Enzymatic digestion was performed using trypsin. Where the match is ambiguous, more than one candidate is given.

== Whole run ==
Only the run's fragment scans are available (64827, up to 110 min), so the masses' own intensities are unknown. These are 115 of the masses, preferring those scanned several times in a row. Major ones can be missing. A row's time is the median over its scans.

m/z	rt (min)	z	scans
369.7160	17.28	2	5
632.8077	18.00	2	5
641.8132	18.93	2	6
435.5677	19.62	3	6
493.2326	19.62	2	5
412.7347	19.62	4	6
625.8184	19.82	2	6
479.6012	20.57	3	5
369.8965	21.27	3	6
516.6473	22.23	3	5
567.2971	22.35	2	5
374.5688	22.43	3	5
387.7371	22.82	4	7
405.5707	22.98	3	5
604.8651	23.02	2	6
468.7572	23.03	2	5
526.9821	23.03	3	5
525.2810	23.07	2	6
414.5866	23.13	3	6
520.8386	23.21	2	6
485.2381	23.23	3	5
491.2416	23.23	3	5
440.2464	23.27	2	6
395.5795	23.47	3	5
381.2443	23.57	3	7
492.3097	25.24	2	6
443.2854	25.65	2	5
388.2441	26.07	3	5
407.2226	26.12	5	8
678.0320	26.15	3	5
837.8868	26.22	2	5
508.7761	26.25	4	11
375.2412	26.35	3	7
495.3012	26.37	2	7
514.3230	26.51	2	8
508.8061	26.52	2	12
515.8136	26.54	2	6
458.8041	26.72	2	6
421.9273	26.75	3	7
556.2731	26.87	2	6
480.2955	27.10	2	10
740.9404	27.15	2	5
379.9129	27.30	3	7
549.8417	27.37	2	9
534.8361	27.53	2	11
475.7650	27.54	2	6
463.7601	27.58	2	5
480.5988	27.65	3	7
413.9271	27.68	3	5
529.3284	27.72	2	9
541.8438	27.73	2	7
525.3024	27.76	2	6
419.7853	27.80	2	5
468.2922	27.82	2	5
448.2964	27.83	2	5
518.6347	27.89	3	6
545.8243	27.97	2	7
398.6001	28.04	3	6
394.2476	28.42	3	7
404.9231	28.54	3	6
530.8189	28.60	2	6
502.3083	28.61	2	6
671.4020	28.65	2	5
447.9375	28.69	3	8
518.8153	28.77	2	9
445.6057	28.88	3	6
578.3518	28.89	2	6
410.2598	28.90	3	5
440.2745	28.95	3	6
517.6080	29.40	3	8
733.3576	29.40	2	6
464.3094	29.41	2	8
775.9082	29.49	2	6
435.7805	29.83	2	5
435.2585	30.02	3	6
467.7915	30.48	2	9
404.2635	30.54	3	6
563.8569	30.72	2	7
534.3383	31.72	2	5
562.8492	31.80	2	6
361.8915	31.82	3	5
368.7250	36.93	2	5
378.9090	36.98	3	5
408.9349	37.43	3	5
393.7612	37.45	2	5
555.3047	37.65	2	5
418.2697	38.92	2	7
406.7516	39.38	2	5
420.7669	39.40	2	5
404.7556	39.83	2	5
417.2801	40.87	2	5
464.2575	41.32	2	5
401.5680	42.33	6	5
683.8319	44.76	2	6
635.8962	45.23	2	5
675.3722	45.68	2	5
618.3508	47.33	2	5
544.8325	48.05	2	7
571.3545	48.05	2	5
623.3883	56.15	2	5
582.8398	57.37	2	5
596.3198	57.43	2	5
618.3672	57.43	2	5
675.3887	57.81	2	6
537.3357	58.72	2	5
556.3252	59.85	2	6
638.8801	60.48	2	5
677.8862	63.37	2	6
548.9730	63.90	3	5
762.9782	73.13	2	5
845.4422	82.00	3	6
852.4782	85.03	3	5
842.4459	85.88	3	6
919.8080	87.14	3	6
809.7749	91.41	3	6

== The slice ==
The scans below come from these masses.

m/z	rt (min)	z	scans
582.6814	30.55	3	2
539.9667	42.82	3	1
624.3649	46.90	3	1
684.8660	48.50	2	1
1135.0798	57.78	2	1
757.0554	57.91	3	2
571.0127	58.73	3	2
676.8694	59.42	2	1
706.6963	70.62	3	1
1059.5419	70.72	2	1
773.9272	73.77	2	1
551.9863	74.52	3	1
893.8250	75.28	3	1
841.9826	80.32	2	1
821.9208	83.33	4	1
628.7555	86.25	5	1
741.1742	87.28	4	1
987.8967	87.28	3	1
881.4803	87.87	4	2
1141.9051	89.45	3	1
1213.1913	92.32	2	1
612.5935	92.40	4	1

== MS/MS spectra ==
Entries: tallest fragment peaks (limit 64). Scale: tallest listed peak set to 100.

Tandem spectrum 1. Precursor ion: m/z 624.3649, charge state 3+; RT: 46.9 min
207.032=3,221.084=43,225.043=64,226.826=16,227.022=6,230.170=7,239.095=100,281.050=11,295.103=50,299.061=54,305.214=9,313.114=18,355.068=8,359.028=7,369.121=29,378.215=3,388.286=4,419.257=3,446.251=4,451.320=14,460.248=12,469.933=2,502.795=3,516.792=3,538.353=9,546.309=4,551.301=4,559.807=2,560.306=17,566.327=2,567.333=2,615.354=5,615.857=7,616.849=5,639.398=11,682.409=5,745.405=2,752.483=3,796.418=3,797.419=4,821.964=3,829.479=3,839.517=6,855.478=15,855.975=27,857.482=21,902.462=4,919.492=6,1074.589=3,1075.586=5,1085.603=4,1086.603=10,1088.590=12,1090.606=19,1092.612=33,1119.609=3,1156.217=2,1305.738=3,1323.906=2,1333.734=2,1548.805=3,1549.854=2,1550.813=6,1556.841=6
Fragment assignments: 451.320 -> y(1) +K(tmtpro); 538.353 -> y(2) +S; 639.398 -> y(3) +T; 752.483 -> y(4) +L; 839.517 -> y(5) +S; 919.492 -> b(5); 460.248 -> b(5)^2; 516.792 -> b(6)^2 +I; 1119.609 -> b(7) +S; 560.306 -> b(7)^2; 616.849 -> b(8)^2 +L; 1333.734 -> b(9) +T; 902.462 -> b(5)-NH3; 551.301 -> b(7)-H2O^2; 1305.738 -> a(9); 305.214 -> whole tag
Candidate peptides: {"(tmtpro)-RNSQEISLTSK(tmtpro)": "probable, 90%"}

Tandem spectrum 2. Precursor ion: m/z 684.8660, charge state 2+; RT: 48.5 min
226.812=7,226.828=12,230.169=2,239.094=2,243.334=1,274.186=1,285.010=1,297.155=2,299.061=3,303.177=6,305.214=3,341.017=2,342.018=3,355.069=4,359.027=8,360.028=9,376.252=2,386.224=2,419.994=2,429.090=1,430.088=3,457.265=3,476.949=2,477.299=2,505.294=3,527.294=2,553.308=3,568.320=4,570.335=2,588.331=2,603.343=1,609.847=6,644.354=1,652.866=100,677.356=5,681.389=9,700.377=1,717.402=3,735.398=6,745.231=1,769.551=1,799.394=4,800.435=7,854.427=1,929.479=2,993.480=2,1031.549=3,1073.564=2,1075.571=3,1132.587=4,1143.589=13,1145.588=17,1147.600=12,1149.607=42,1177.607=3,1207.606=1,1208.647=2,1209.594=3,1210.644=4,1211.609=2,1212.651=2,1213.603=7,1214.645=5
Fragment assignments: 274.186 -> y(2) +VR; 570.335 -> y(5) +PAQ; 717.402 -> y(6) +F; 993.480 -> y(8) +EM(ox); 376.252 -> b(1) +(tmtpro)-A; 505.294 -> b(2) +E; 799.394 -> b(4) +M(ox)F; 553.308 -> y(5)-NH3; 700.377 -> y(6)-NH3; 800.435 -> y(7)-CH4SO; 929.479 -> y(8)-CH4SO; 588.331 -> b(3)-CH4SO; 735.398 -> b(4)-CH4SO; 1031.549 -> b(7)-CH4SO; 477.299 -> a(2); 652.866 -> precursor-CH4SO^2; 305.214 -> whole tag
Candidate peptides: {"(tmtpro)-AEM(ox)FPAQVR": "probable, 90%"}

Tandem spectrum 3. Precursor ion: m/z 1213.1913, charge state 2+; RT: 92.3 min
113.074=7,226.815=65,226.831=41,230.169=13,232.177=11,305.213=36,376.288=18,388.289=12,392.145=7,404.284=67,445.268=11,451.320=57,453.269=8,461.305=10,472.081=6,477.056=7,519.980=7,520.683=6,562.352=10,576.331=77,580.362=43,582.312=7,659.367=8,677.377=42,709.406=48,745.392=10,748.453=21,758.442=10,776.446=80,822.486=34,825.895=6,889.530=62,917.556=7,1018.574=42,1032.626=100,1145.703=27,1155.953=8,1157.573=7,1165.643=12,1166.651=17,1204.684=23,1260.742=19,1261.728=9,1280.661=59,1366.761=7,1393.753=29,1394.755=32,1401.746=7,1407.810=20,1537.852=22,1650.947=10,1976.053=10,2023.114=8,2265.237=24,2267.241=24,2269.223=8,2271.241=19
Fragment assignments: 451.320 -> y(1) +K(tmtpro); 580.362 -> y(2) +E; 709.406 -> y(3) +E; 822.486 -> y(4) +L; 1032.626 -> y(6) +PL; 1145.703 -> y(7) +L; 1260.742 -> y(8) +D; 1407.810 -> y(9) +F; 404.284 -> b(1) +(tmtpro)-V; 461.305 -> b(2) +G; 576.331 -> b(3) +D; 677.377 -> b(4) +T; 776.446 -> b(5) +V; 889.530 -> b(6) +I; 1018.574 -> b(7) +E; 1165.643 -> b(8) +F; 1280.661 -> b(9) +D; 1393.753 -> b(10) +L; 562.352 -> y(2)-H2O; 917.556 -> y(5)-H2O; 659.367 -> b(4)-H2O; 758.442 -> b(5)-H2O; 376.288 -> a(1); 748.453 -> a(5); 1204.684 -> precursor-NH3^2; 392.145 -> internal-EFD; 453.269 -> internal-PLLE; 582.312 -> internal-PLLEE; 305.213 -> whole tag; 1166.651 -> b(8) isotope; 1394.755 -> b(10) isotope
Candidate peptides: {"(tmtpro)-VGDTVIEFDLPLLEEK(tmtpro)": "secure, 99%"}

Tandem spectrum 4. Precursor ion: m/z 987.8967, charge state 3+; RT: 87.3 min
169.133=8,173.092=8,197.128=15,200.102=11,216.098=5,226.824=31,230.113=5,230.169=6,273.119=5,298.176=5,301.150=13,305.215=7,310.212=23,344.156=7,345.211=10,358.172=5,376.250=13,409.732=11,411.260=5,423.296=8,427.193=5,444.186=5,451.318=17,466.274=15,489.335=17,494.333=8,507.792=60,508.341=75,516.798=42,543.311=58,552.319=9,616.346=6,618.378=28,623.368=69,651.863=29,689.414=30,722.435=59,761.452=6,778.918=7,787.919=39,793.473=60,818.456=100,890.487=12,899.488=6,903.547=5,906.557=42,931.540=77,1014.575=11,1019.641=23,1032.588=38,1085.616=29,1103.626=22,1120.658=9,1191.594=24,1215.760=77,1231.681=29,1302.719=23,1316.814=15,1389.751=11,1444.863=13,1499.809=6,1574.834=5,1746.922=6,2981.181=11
Fragment assignments: 451.318 -> y(1) +K(tmtpro); 508.341 -> y(2) +G; 623.368 -> y(3) +D; 722.435 -> y(4) +V; 793.473 -> y(5) +A; 906.557 -> y(6) +L; 1019.641 -> y(7) +L; 1215.760 -> y(9) +PV; 1316.814 -> y(10) +T; 1444.863 -> y(12) +GA; 376.250 -> b(1) +(tmtpro)-A; 489.335 -> b(2) +I; 618.378 -> b(3) +E; 689.414 -> b(4) +A; 818.456 -> b(5) +E; 931.540 -> b(6) +I; 1032.588 -> b(7) +T; 1103.626 -> b(8) +A; 1231.681 -> b(9) +Q; 1302.719 -> b(10) +A; 1389.751 -> b(11) +S; 1574.834 -> b(13) +QG; 1746.922 -> b(15) +AT; 1014.575 -> b(7)-H2O; 1085.616 -> b(8)-H2O; 1499.809 -> b(12)-H2O; 903.547 -> a(6); 169.133 -> internal-PV-CO; 173.092 -> internal-TA; 197.128 -> internal-PV; 200.102 -> internal-AQ; 216.098 -> internal-SQ; 230.113 -> internal-GAT; 273.119 -> internal-SQG; 298.176 -> internal-TPV; 301.150 -> internal-TAQ; 310.212 -> internal-PVL; 344.156 -> internal-ASQG; 358.172 -> internal-AQAS; 411.260 -> internal-TPVL; 423.296 -> internal-PVLL; 494.333 -> internal-PVLLA; 305.215 -> whole tag
Candidate peptides: {"(tmtpro)-AIEAEITAQASQGATPVLLAVDGK(tmtpro)": "secure, 99%"}

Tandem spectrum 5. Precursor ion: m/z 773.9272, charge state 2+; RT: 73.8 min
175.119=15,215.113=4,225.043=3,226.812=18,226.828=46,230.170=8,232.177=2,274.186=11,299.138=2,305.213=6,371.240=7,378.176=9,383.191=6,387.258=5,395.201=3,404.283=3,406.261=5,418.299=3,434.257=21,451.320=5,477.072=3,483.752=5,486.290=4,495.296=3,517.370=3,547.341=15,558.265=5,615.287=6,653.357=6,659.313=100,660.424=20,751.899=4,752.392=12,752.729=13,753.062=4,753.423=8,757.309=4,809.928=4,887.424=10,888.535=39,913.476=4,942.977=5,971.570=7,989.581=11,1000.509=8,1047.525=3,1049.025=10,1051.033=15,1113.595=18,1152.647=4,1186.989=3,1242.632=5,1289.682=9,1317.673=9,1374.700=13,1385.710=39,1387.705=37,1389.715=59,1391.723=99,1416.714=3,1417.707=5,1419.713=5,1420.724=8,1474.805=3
Fragment assignments: 175.119 -> y(1) +R; 395.201 -> y(3) +YG; 558.265 -> y(4) +Y; 659.313 -> y(5) +T; 887.424 -> y(7) +LD; 1000.509 -> y(8) +L; 1113.595 -> y(9) +I; 434.257 -> b(1) +(tmtpro)-Q(deam); 547.341 -> b(2) +I; 660.424 -> b(3) +L; 888.535 -> b(5) +LD; 989.581 -> b(6) +T; 1152.647 -> b(7) +Y; 215.113 -> y(2)-NH3; 378.176 -> y(3)-NH3; 757.309 -> y(6)-NH3; 971.570 -> b(6)-H2O; 406.261 -> a(1); 305.213 -> whole tag
Candidate peptides: {"(tmtpro)-Q(deam)ILLDTYYGR": "secure, 99%"}

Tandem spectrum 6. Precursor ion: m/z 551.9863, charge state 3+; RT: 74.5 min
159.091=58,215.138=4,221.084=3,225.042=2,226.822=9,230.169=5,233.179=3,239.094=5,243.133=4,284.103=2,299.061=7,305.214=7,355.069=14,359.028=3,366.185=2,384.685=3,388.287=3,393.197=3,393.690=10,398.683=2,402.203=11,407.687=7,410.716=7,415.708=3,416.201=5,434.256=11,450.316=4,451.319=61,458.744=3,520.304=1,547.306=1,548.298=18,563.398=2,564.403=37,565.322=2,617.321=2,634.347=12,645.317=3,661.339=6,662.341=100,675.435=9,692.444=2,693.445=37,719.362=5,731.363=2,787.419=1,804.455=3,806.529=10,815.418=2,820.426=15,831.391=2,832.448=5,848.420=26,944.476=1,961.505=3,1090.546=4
Fragment assignments: 451.319 -> y(1) +K(tmtpro); 564.403 -> y(2) +I; 693.445 -> y(3) +E; 806.529 -> y(4) +L; 434.256 -> b(1) +(tmtpro)-E; 548.298 -> b(2) +N; 662.341 -> b(3) +N; 848.420 -> b(4) +W; 961.505 -> b(5) +L; 1090.546 -> b(6) +E; 675.435 -> y(3)-H2O; 645.317 -> b(3)-NH3; 831.391 -> b(4)-NH3; 944.476 -> b(5)-NH3; 520.304 -> a(2); 634.347 -> a(3); 820.426 -> a(4); 215.138 -> internal-LE-CO; 243.133 -> internal-LE; 159.091 -> imm(W); 305.214 -> whole tag
Candidate peptides: {"(tmtpro)-ENNWLEIK(tmtpro)": "secure, 99%"}

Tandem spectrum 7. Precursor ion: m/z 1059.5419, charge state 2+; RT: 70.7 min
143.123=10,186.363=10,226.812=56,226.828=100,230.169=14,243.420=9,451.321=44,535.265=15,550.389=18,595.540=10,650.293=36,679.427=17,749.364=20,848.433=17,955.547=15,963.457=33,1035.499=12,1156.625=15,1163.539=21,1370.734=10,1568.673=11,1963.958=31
Fragment assignments: 451.321 -> y(1) +K(tmtpro); 550.389 -> y(2) +V; 679.427 -> y(3) +E; 955.547 -> y(5) +FE; 535.265 -> b(2) +(tmtpro)-DD; 650.293 -> b(3) +D; 749.364 -> b(4) +V; 848.433 -> b(5) +V; 963.457 -> b(6) +D; 1163.539 -> b(8) +AE; 1568.673 -> b(11) +FEE
Candidate peptides: {"(tmtpro)-DDDVVDAEFEEVK(tmtpro)": "secure, 99%"}

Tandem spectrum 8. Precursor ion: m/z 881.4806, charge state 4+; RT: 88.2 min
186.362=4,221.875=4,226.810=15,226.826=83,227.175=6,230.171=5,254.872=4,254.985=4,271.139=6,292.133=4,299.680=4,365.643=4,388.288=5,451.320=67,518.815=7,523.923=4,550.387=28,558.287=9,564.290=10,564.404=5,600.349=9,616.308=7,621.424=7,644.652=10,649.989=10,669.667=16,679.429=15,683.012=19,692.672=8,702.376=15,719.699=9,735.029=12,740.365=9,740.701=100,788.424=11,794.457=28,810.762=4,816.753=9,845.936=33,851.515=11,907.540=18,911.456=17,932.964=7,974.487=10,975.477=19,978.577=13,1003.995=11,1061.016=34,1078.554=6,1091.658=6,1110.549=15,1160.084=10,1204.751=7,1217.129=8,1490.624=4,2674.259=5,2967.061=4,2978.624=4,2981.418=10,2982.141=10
Fragment assignments: 451.320 -> y(1) +K(tmtpro); 550.387 -> y(2) +V; 679.429 -> y(3) +E; 794.457 -> y(4) +D; 907.540 -> y(5) +L; 978.577 -> y(6) +A; 1091.658 -> y(7) +L; 1204.751 -> y(8) +L; 851.515 -> y(13)^2; 518.815 -> b(4)^2; 600.349 -> b(5)^2 +Y; 702.376 -> b(7)^2 +GM(ox); 788.424 -> b(9)^2 +AT; 845.936 -> b(10)^2 +D; 911.456 -> b(11)^2 +M; 975.477 -> b(12)^2 +Q; 1003.995 -> b(13)^2 +G; 1061.016 -> b(14)^2 +N; 1110.549 -> b(15)^2 +V; 1160.084 -> b(16)^2 +V; 227.175 -> internal-LL; 271.139 -> internal-GNV
Candidate peptides: {"(tmtpro)-DK(tmtpro)PSYGM(ox)ATDMQGNVVLLALDEVK(tmtpro)": "secure, 99%"}

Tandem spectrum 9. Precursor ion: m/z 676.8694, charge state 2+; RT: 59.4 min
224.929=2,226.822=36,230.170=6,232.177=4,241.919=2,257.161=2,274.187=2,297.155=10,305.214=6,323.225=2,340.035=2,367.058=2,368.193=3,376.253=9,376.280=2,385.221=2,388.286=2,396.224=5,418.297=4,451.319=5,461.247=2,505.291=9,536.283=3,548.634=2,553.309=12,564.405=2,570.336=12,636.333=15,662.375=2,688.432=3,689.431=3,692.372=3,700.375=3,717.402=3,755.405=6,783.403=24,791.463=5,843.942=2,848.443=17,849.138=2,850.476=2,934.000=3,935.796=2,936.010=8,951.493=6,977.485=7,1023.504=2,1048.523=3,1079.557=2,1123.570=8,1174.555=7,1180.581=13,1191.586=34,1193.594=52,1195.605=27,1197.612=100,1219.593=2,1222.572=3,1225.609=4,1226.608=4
Against scan 2, the neutral mass is about 15.99 Da lighter. Shared peaks include scan 2's b(1), b(2), y(2), y(5) and y(6). Moved by the same mass: that scan's b(4) to 783.403, y(8) to 977.485.
Fragment assignments: 274.187 -> y(2) +VR; 570.336 -> y(5) +PAQ; 717.402 -> y(6) +F; 848.443 -> y(7) +M; 977.485 -> y(8) +E; 376.253 -> b(1) +(tmtpro)-A; 505.291 -> b(2) +E; 636.333 -> b(3) +M; 783.403 -> b(4) +F; 951.493 -> b(6) +PA; 1079.557 -> b(7) +Q; 257.161 -> y(2)-NH3; 385.221 -> y(3)-NH3; 553.309 -> y(5)-NH3; 700.375 -> y(6)-NH3; 755.405 -> a(4); 297.155 -> internal-PAQ; 396.224 -> internal-PAQV; 305.214 -> whole tag
Candidate peptides: {"(tmtpro)-AEMFPAQVR": "secure, 99%"}

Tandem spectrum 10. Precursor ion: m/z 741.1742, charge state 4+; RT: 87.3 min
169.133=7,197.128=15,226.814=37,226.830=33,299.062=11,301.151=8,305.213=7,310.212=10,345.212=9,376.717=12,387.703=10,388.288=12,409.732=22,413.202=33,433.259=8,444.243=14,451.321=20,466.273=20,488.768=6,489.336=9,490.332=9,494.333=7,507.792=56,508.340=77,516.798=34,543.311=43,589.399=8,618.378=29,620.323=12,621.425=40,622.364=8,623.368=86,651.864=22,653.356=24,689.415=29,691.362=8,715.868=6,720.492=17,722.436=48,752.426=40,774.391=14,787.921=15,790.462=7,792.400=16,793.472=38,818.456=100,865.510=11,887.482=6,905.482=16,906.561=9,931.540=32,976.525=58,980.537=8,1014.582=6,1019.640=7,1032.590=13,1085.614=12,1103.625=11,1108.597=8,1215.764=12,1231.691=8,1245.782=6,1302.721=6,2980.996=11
Same neutral mass as scan 4, at another charge and at about the same time. Recurring here: that scan's y(1), y(2), y(3), y(4), y(5), y(6), y(7) and y(9).
Fragment assignments: 451.321 -> y(1) +K(tmtpro); 508.340 -> y(2) +G; 623.368 -> y(3) +D; 722.436 -> y(4) +V; 793.472 -> y(5) +A; 906.561 -> y(6) +L; 1019.640 -> y(7) +L; 1215.764 -> y(9) +PV; 489.336 -> b(2) +(tmtpro)-AI; 618.378 -> b(3) +E; 689.415 -> b(4) +A; 818.456 -> b(5) +E; 931.540 -> b(6) +I; 1032.590 -> b(7) +T; 1103.625 -> b(8) +A; 1231.691 -> b(9) +Q; 1302.721 -> b(10) +A; 490.332 -> y(2)-H2O; 1014.582 -> b(7)-H2O; 1085.614 -> b(8)-H2O; 790.462 -> a(5); 169.133 -> internal-PV-CO; 197.128 -> internal-PV; 301.151 -> internal-TAQ; 310.212 -> internal-PVL; 494.333 -> internal-PVLLA; 305.213 -> whole tag
Candidate peptides: {"(tmtpro)-AIEAEITAQASQGATPVLLAVDGK(tmtpro)": "secure, 99%"}
Looks chimeric with: (tmtpro)-EGEATLAPSLDLVGK(tmtpro)I [z=3] - 620.323 -> b(3); 621.425 -> y(3); 691.362 -> b(4); 720.492 -> y(4); 792.400 -> b(5); 976.525 -> b(7)

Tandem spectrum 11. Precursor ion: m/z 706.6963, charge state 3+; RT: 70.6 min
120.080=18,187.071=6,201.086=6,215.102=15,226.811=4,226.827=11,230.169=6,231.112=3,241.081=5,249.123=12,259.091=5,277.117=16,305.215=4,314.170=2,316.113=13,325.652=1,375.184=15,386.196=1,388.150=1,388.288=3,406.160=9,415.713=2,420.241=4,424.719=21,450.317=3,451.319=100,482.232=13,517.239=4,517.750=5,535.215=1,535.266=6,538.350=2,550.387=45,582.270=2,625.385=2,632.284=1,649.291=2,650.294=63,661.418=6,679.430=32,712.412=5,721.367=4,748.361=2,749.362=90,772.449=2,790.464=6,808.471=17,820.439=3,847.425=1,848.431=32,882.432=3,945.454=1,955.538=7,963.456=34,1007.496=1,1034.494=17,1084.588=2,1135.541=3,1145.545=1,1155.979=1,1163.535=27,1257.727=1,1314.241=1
The same neutral mass as scan 7, at another charge and at about the same time. Shared peaks include scan 7's b(4), b(5), b(6), b(8), y(1), y(2), y(3) and y(5).
Fragment assignments: 451.319 -> y(1) +K(tmtpro); 550.387 -> y(2) +V; 679.430 -> y(3) +E; 808.471 -> y(4) +E; 955.538 -> y(5) +F; 1084.588 -> y(6) +E; 420.241 -> b(1) +(tmtpro)-D; 535.266 -> b(2) +D; 650.294 -> b(3) +D; 749.362 -> b(4) +V; 848.431 -> b(5) +V; 963.456 -> b(6) +D; 1034.494 -> b(7) +A; 1163.535 -> b(8) +E; 661.418 -> y(3)-H2O; 790.464 -> y(4)-H2O; 632.284 -> b(3)-H2O; 945.454 -> b(6)-H2O; 721.367 -> a(4); 820.439 -> a(5); 1135.541 -> a(8); 187.071 -> internal-DA; 201.086 -> internal-AE; 215.102 -> internal-DV; 241.081 -> internal-EE-H2O; 249.123 -> internal-EF-CO; 259.091 -> internal-EE; 277.117 -> internal-EF; 314.170 -> internal-DVV; 316.113 -> internal-DAE; 388.150 -> internal-EFE-H2O; 406.160 -> internal-EFE; 120.080 -> imm(F); 305.215 -> whole tag
Candidate peptides: {"(tmtpro)-DDDVVDAEFEEVK(tmtpro)": "secure, 99%"}

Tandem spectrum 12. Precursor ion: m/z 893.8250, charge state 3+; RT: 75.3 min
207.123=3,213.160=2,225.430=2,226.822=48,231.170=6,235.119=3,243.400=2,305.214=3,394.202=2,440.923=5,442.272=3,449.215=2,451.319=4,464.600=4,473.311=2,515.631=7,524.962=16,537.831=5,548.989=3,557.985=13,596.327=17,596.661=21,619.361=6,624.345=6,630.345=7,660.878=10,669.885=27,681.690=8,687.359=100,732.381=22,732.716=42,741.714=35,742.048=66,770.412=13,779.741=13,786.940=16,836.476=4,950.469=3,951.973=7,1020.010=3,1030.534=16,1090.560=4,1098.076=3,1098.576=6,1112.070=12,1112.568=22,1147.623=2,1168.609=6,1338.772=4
Fragment assignments: 231.170 -> y(2) +VL; 442.272 -> b(1) +(tmtpro)-H; 473.311 -> b(3)^2 +K(tmtpro)A; 537.831 -> b(4)^2 +E; 619.361 -> b(5)^2 +Y; 1338.772 -> b(6) +T; 669.885 -> b(6)^2; 786.940 -> b(8)^2 +PH; 836.476 -> b(9)^2 +V; 1030.534 -> b(13)^2; 1112.070 -> b(14)^2 +Y; 1168.609 -> b(15)^2 +I; 213.160 -> y(2)-H2O; 660.878 -> b(6)-H2O^2; 305.214 -> whole tag; 1112.568 -> b(14)^2 isotope
Candidate peptides: {"(tmtpro)-HK(tmtpro)AEYTPHVDTGDYIIVL": "secure, 99%"}

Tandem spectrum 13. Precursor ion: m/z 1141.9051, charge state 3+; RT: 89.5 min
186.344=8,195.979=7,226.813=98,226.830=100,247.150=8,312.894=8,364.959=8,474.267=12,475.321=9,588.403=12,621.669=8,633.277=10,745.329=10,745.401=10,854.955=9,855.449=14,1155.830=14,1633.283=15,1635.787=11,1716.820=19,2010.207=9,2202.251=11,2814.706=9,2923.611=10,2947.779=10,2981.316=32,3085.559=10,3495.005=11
Fragment assignments: nothing assigned
Candidate peptides: unidentified

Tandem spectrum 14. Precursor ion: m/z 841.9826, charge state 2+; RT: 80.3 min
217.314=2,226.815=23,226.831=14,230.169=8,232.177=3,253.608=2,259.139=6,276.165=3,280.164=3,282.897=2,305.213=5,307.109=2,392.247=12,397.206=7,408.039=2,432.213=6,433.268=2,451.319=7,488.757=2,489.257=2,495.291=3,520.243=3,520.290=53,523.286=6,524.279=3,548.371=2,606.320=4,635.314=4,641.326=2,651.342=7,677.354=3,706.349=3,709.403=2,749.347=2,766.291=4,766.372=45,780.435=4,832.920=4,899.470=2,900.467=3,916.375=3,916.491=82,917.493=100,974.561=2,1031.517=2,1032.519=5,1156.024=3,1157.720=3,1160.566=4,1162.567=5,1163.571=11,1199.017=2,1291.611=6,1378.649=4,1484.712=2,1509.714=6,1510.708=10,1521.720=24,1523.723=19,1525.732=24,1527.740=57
Fragment assignments: 451.319 -> y(1) +K(tmtpro); 709.403 -> y(3) +EE; 780.435 -> y(4) +A; 606.320 -> b(2) +(tmtpro)-WD; 677.354 -> b(3) +A; 974.561 -> b(6) +ILA; 495.291 -> y(6)-NH3^2; 305.213 -> whole tag
Candidate peptides: {"(tmtpro)-WDAILAEEK(tmtpro)": "probable, 90%"}
Looks chimeric with: (tmtpro)-SMQDPIADMLTR [z=2] - 276.165 -> y(2); 520.290 -> y(4); 523.286 -> b(2); 635.314 -> y(5); 651.342 -> b(3); 706.349 -> y(6); 766.372 -> b(4); 916.491 -> y(8); 1031.517 -> y(9); 1162.567 -> b(8)

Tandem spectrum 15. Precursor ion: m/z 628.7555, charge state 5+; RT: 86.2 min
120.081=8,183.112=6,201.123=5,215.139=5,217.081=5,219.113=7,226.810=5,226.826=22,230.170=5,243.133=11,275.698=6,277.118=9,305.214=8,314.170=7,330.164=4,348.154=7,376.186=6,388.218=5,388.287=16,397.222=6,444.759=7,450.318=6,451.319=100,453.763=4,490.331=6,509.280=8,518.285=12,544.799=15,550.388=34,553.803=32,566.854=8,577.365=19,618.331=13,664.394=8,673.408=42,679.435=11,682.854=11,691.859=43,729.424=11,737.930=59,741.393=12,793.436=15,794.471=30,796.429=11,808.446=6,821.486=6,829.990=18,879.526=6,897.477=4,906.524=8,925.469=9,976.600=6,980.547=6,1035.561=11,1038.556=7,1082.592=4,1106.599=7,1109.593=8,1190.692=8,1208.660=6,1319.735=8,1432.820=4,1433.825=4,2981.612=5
Fragment assignments: 451.319 -> y(1) +K(tmtpro); 550.388 -> y(2) +V; 275.698 -> y(2)^2; 679.435 -> y(3) +E; 976.600 -> y(6) +PTV; 566.854 -> y(7)^2 +R; 673.408 -> y(9)^2 +NV; 737.930 -> y(10)^2 +E; 794.471 -> y(11)^2 +L; 829.990 -> y(12)^2 +A; 879.526 -> y(13)^2 +V; 577.365 -> b(3) +SGK(tmtpro); 664.394 -> b(4) +S; 793.436 -> b(5) +E; 397.222 -> b(5)^2; 906.524 -> b(6) +L; 453.763 -> b(6)^2; 1035.561 -> b(7) +E; 518.285 -> b(7)^2; 1106.599 -> b(8) +A; 553.803 -> b(8)^2; 691.859 -> b(10)^2 +FE; 741.393 -> b(11)^2 +V; 729.424 -> y(10)-NH3^2; 388.218 -> b(5)-H2O^2; 444.759 -> b(6)-H2O^2; 509.280 -> b(7)-H2O^2; 544.799 -> b(8)-H2O^2; 618.331 -> b(9)-H2O^2; 682.854 -> b(10)-H2O^2; 183.112 -> internal-TV-H2O; 201.123 -> internal-TV; 215.139 -> internal-EL-CO; 217.081 -> internal-SE; 219.113 -> internal-AF; 243.133 -> internal-EL; 277.118 -> internal-FE; 314.170 -> internal-LEA; 330.164 -> internal-SEL; 348.154 -> internal-EAF; 376.186 -> internal-FEV; 490.331 -> internal-GK(tmtpro); 120.081 -> imm(F); 305.214 -> whole tag
Candidate peptides: {"SGK(tmtpro)SELEAFEVALENVRPTVEVK(tmtpro)": "secure, 99%"}

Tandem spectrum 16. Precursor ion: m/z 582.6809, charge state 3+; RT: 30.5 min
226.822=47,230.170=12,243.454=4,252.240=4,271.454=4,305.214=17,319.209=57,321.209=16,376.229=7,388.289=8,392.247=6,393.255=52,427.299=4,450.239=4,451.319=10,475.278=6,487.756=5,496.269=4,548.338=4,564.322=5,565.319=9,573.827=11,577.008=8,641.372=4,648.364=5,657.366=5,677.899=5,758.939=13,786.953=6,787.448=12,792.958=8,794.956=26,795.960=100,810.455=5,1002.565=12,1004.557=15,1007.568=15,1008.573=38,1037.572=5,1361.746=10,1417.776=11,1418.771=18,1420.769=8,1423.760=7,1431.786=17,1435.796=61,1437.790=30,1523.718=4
Fragment assignments: nothing assigned
Candidate peptides: no peptide assigned

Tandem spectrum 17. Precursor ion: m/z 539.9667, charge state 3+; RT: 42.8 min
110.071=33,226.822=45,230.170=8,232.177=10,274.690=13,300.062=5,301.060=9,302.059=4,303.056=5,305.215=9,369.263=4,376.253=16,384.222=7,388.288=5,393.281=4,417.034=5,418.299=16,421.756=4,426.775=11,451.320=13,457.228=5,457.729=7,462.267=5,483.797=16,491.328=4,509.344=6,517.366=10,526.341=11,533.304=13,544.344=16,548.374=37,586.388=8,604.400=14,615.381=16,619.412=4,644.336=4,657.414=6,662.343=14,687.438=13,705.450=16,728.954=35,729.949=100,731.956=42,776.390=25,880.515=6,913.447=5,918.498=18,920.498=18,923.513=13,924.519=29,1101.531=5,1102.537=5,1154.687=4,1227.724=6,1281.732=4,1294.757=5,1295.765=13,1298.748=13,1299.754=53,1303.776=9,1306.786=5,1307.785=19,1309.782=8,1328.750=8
Fragment assignments: 462.267 -> y(4); 533.304 -> y(5) +A; 662.343 -> y(6) +E; 776.390 -> y(7) +N; 913.447 -> y(8) +H; 457.228 -> y(8)^2; 1101.531 -> y(10) +ST; 418.299 -> b(1) +(tmtpro)-L; 517.366 -> b(2) +V; 604.400 -> b(3) +S; 705.450 -> b(4) +T; 421.756 -> b(5)^2 +H; 644.336 -> y(6)-H2O; 586.388 -> b(3)-H2O; 687.438 -> b(4)-H2O; 110.071 -> imm(H); 305.215 -> whole tag; 1102.537 -> y(10) isotope
Candidate peptides: {"(tmtpro)-LVSTHNEASLSR": "secure, 99%"}

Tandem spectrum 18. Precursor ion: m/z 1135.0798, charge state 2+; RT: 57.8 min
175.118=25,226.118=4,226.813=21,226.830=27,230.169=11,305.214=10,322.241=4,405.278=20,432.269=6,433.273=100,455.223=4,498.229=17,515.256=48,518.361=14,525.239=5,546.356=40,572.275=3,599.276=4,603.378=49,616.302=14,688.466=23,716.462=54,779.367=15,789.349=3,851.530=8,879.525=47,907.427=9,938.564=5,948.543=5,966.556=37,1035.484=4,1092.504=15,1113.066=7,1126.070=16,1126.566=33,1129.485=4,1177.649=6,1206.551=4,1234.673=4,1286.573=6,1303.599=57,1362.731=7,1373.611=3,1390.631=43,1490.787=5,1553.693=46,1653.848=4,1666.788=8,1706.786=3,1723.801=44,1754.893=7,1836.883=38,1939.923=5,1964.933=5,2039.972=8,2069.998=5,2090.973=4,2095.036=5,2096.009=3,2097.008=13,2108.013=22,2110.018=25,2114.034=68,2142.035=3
Fragment assignments: 175.118 -> y(1) +R; 515.256 -> y(4) +PQD; 616.302 -> y(5) +T; 779.367 -> y(6) +Y; 907.427 -> y(7) +Q; 1035.484 -> y(8) +Q; 1092.504 -> y(9) +G; 1206.551 -> y(10) +N; 1303.599 -> y(11) +P; 1390.631 -> y(12) +S; 1553.693 -> y(13) +Y; 1666.788 -> y(14) +I; 1723.801 -> y(15) +G; 1836.883 -> y(16) +I; 433.273 -> b(1) +(tmtpro)-Q; 546.356 -> b(2) +I; 603.378 -> b(3) +G; 716.462 -> b(4) +I; 879.525 -> b(5) +Y; 966.556 -> b(6) +S; 1177.649 -> b(8) +PN; 1234.673 -> b(9) +G; 1362.731 -> b(10) +Q; 1490.787 -> b(11) +Q; 1653.848 -> b(12) +Y; 1754.893 -> b(13) +T; 2095.036 -> b(16) +PQD; 498.229 -> y(4)-NH3; 599.276 -> y(5)-NH3; 1286.573 -> y(11)-NH3; 1373.611 -> y(12)-NH3; 1706.786 -> y(15)-NH3; 948.543 -> b(6)-H2O; 405.278 -> a(1); 518.361 -> a(2); 688.466 -> a(4); 851.530 -> a(5); 938.564 -> a(6); 1126.070 -> precursor-H2O^2; 1126.566 -> precursor-NH3^2; 226.118 -> internal-PQ; 525.239 -> internal-PNGQQ; 305.214 -> whole tag
Candidate peptides: {"(tmtpro)-QIGIYSPNGQQYTPQDR": "secure, 99%"}

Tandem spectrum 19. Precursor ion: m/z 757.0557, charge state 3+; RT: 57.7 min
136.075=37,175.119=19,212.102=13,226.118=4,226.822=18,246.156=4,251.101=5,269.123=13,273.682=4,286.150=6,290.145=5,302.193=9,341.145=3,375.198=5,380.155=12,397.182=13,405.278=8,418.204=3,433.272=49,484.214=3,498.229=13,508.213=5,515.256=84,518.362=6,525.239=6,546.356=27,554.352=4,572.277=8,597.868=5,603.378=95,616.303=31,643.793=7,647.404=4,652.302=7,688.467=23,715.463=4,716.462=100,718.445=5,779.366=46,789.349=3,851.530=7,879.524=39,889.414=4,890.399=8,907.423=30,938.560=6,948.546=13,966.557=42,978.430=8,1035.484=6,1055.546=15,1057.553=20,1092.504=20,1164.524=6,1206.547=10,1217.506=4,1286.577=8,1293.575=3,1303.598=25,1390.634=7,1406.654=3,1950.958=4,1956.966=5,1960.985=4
The same neutral mass as scan 18, at another charge and at about the same time. Recurring here: scan 18's y(5), y(6), y(7), y(8), y(9), y(10), y(11) and y(12).
Fragment assignments: 175.119 -> y(1) +R; 290.145 -> y(2) +D; 418.204 -> y(3) +Q; 515.256 -> y(4) +P; 616.303 -> y(5) +T; 779.366 -> y(6) +Y; 907.423 -> y(7) +Q; 1035.484 -> y(8) +Q; 1092.504 -> y(9) +G; 1206.547 -> y(10) +N; 1303.598 -> y(11) +P; 652.302 -> y(11)^2; 1390.634 -> y(12) +S; 433.272 -> b(1) +(tmtpro)-Q; 546.356 -> b(2) +I; 603.378 -> b(3) +G; 716.462 -> b(4) +I; 879.524 -> b(5) +Y; 966.557 -> b(6) +S; 498.229 -> y(4)-NH3; 889.414 -> y(7)-H2O; 890.399 -> y(7)-NH3; 1286.577 -> y(11)-NH3; 643.793 -> y(11)-NH3^2; 948.546 -> b(6)-H2O; 405.278 -> a(1); 518.362 -> a(2); 688.467 -> a(4); 851.530 -> a(5); 938.560 -> a(6); 212.102 -> internal-PN; 226.118 -> internal-PQ; 251.101 -> internal-YS; 269.123 -> internal-PNG; 341.145 -> internal-PQD; 397.182 -> internal-PNGQ; 525.239 -> internal-PNGQQ; 136.075 -> imm(Y)
Candidate peptides: {"(tmtpro)-QIGIYSPNGQQYTPQDR": "secure, 99%"}
Looks chimeric with: (tmtpro)-QK(tmtpro)LESVAAMSQDEAR [z=3] - 246.156 -> y(2); 375.198 -> y(3); 978.430 -> y(9); 1164.524 -> y(11); 1293.575 -> y(12); 1406.654 -> y(13)

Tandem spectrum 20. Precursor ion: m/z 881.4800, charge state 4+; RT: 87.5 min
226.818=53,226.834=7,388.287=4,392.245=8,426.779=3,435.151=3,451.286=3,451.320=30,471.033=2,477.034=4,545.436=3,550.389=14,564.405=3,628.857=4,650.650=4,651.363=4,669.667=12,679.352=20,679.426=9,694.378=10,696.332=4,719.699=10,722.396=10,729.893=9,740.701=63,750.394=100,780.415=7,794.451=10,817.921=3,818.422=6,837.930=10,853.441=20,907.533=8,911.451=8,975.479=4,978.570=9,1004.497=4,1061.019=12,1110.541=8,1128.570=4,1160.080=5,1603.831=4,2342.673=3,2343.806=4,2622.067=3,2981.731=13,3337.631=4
Same precursor as scan 8. A modification may sit on another residue here, which would move the fragments between the two sites. Recurring here: scan 8's b(15)^2, b(16)^2, y(1), y(2), y(3), y(4), y(5) and y(6).
Fragment assignments: 451.320 -> y(1) +K(tmtpro); 550.389 -> y(2) +V; 679.426 -> y(3) +E; 794.451 -> y(4) +D; 907.533 -> y(5) +L; 978.570 -> y(6) +A; 426.779 -> b(2)^2 +(tmtpro)-DK(tmtpro); 628.857 -> b(6)^2; 694.378 -> b(7)^2 +M; 729.893 -> b(8)^2 +A; 780.415 -> b(9)^2 +T; 837.930 -> b(10)^2 +D; 911.451 -> b(11)^2 +M(ox); 975.479 -> b(12)^2 +Q; 1061.019 -> b(14)^2 +GN; 1110.541 -> b(15)^2 +V; 1160.080 -> b(16)^2 +V; 392.245 -> a(1); 435.151 -> internal-ATDM(ox)
Candidate peptides: {"(tmtpro)-DK(tmtpro)PSYGMATDM(ox)QGNVVLLALDEVK(tmtpro)": "secure, 99%"}

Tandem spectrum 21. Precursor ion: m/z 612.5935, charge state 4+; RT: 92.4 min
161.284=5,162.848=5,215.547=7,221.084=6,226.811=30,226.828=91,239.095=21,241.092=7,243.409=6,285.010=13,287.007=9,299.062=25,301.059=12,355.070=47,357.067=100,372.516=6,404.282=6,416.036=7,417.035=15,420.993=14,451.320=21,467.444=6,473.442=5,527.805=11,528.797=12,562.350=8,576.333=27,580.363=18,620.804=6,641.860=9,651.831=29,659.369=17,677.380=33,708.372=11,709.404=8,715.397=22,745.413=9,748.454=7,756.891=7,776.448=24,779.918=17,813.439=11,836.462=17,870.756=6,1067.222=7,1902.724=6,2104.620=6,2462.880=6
Compared with scan 3, the neutral mass is about 21.98 Da heavier. Recurring here: that scan's b(1), b(3), b(4), b(5), y(1), y(2) and y(3).
Fragment assignments: 451.320 -> y(1) +K(tmtpro); 580.363 -> y(2) +E; 709.404 -> y(3) +E; 641.860 -> y(8)^2; 715.397 -> y(9)^2 +F; 779.918 -> y(10)^2 +E; 836.462 -> y(11)^2 +I; 404.282 -> b(1) +(tmtpro)-V; 576.333 -> b(3) +GD; 677.380 -> b(4) +T; 776.448 -> b(5) +V; 562.350 -> y(2)-H2O; 659.369 -> b(4)-H2O; 748.454 -> a(5)
Candidate peptides: {"(tmtpro)-VGDTVIEFDLPLLEEK(tmtpro) plus a sodium ion in place of a proton (+21.982 Da), site not determined": "probable, 90%"}

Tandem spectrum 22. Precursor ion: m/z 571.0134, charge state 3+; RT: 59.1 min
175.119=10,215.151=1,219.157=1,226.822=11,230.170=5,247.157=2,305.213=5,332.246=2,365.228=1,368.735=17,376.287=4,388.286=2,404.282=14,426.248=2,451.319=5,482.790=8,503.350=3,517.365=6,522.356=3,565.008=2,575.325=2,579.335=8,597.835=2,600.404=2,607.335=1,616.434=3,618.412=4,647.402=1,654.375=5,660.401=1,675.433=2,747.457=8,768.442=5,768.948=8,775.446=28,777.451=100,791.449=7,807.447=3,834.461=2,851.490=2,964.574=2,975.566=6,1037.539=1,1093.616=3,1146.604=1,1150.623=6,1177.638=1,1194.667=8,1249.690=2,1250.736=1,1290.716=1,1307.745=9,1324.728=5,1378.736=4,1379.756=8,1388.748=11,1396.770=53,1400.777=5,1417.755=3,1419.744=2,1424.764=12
Fragment assignments: 175.119 -> y(1) +R; 368.735 -> y(3)^2 +K(tmtpro)E; 851.490 -> y(4) +D; 426.248 -> y(4)^2; 964.574 -> y(5) +L; 482.790 -> y(5)^2; 1093.616 -> y(6) +E; 1194.667 -> y(7) +T; 597.835 -> y(7)^2; 1307.745 -> y(8) +I; 654.375 -> y(8)^2; 404.282 -> b(1) +(tmtpro)-V; 517.365 -> b(2) +I; 618.412 -> b(3) +T; 747.457 -> b(4) +E; 975.566 -> b(6) +LD; 834.461 -> y(4)-NH3; 1177.638 -> y(7)-NH3; 1290.716 -> y(8)-NH3; 600.404 -> b(3)-H2O; 376.287 -> a(1); 565.008 -> precursor-H2O^3; 305.213 -> whole tag
Candidate peptides: {"(tmtpro)-VITELDK(tmtpro)ER": "secure, 99%"}

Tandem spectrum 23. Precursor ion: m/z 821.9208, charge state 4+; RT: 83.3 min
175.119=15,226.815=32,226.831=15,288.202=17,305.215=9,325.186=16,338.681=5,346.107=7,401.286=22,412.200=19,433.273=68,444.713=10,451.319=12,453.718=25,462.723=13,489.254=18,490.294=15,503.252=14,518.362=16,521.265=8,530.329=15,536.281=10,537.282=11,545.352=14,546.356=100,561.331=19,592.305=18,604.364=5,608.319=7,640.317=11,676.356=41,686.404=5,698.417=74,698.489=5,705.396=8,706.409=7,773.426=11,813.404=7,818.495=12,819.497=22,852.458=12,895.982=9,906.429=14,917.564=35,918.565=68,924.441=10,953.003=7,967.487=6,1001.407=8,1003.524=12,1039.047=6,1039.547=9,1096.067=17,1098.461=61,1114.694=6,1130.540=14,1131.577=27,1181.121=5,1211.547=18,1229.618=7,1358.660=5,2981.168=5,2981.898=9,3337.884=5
Fragment assignments: 175.119 -> y(1) +R; 521.265 -> y(5); 592.305 -> y(6) +A; 705.396 -> y(7) +L; 852.458 -> y(8) +F; 967.487 -> y(9) +D; 1130.540 -> y(10) +Y; 1229.618 -> y(11) +V; 1358.660 -> y(12) +E; 895.982 -> y(13)^2 +K(tmtpro); 953.003 -> y(14)^2 +N; 1003.524 -> y(15)^2 +T; 1039.047 -> y(16)^2 +A; 1096.067 -> y(17)^2 +N; 1131.577 -> y(18)^2 +A; 1181.121 -> y(19)^2 +V; 433.273 -> b(2) +(tmtpro)-GA; 490.294 -> b(3) +G; 561.331 -> b(4) +A; 676.356 -> b(5) +D; 924.441 -> b(7) +M(ox)T; 503.252 -> y(5)-H2O; 906.429 -> b(7)-H2O; 305.215 -> whole tag; 1039.547 -> y(16)^2 isotope
Candidate peptides: {"(tmtpro)-GAGADM(ox)TVANATNK(tmtpro)EVYDFLATASSR": "secure, 99%"}

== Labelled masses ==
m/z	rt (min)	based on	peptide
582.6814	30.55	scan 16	unknown
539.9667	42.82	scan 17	(tmtpro)-LVSTHNEASLSR
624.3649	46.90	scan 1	(tmtpro)-RNSQEISLTSK(tmtpro)
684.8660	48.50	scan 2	(tmtpro)-AEM(ox)FPAQVR
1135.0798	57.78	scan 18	(tmtpro)-QIGIYSPNGQQYTPQDR
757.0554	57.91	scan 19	(tmtpro)-QIGIYSPNGQQYTPQDR
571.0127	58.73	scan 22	(tmtpro)-VITELDK(tmtpro)ER
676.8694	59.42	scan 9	(tmtpro)-AEMFPAQVR
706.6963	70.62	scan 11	(tmtpro)-DDDVVDAEFEEVK(tmtpro)
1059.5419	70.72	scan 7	(tmtpro)-DDDVVDAEFEEVK(tmtpro)
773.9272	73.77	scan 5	(tmtpro)-Q(deam)ILLDTYYGR
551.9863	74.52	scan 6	(tmtpro)-ENNWLEIK(tmtpro)
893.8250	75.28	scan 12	(tmtpro)-HK(tmtpro)AEYTPHVDTGDYIIVL
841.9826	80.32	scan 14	(tmtpro)-WDAILAEEK(tmtpro)
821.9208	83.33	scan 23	(tmtpro)-GAGADM(ox)TVANATNK(tmtpro)EVYDFLATASSR
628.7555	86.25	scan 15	SGK(tmtpro)SELEAFEVALENVRPTVEVK(tmtpro)
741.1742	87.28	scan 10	(tmtpro)-AIEAEITAQASQGATPVLLAVDGK(tmtpro)
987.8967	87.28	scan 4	(tmtpro)-AIEAEITAQASQGATPVLLAVDGK(tmtpro)
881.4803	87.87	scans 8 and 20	(tmtpro)-DK(tmtpro)PSYGMATDM(ox)QGNVVLLALDEVK(tmtpro)
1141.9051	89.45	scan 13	unknown
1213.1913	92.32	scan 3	(tmtpro)-VGDTVIEFDLPLLEEK(tmtpro)
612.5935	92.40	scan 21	(tmtpro)-VGDTVIEFDLPLLEEK(tmtpro) with a sodium ion in place of a proton (+21.982 Da); the site is not settled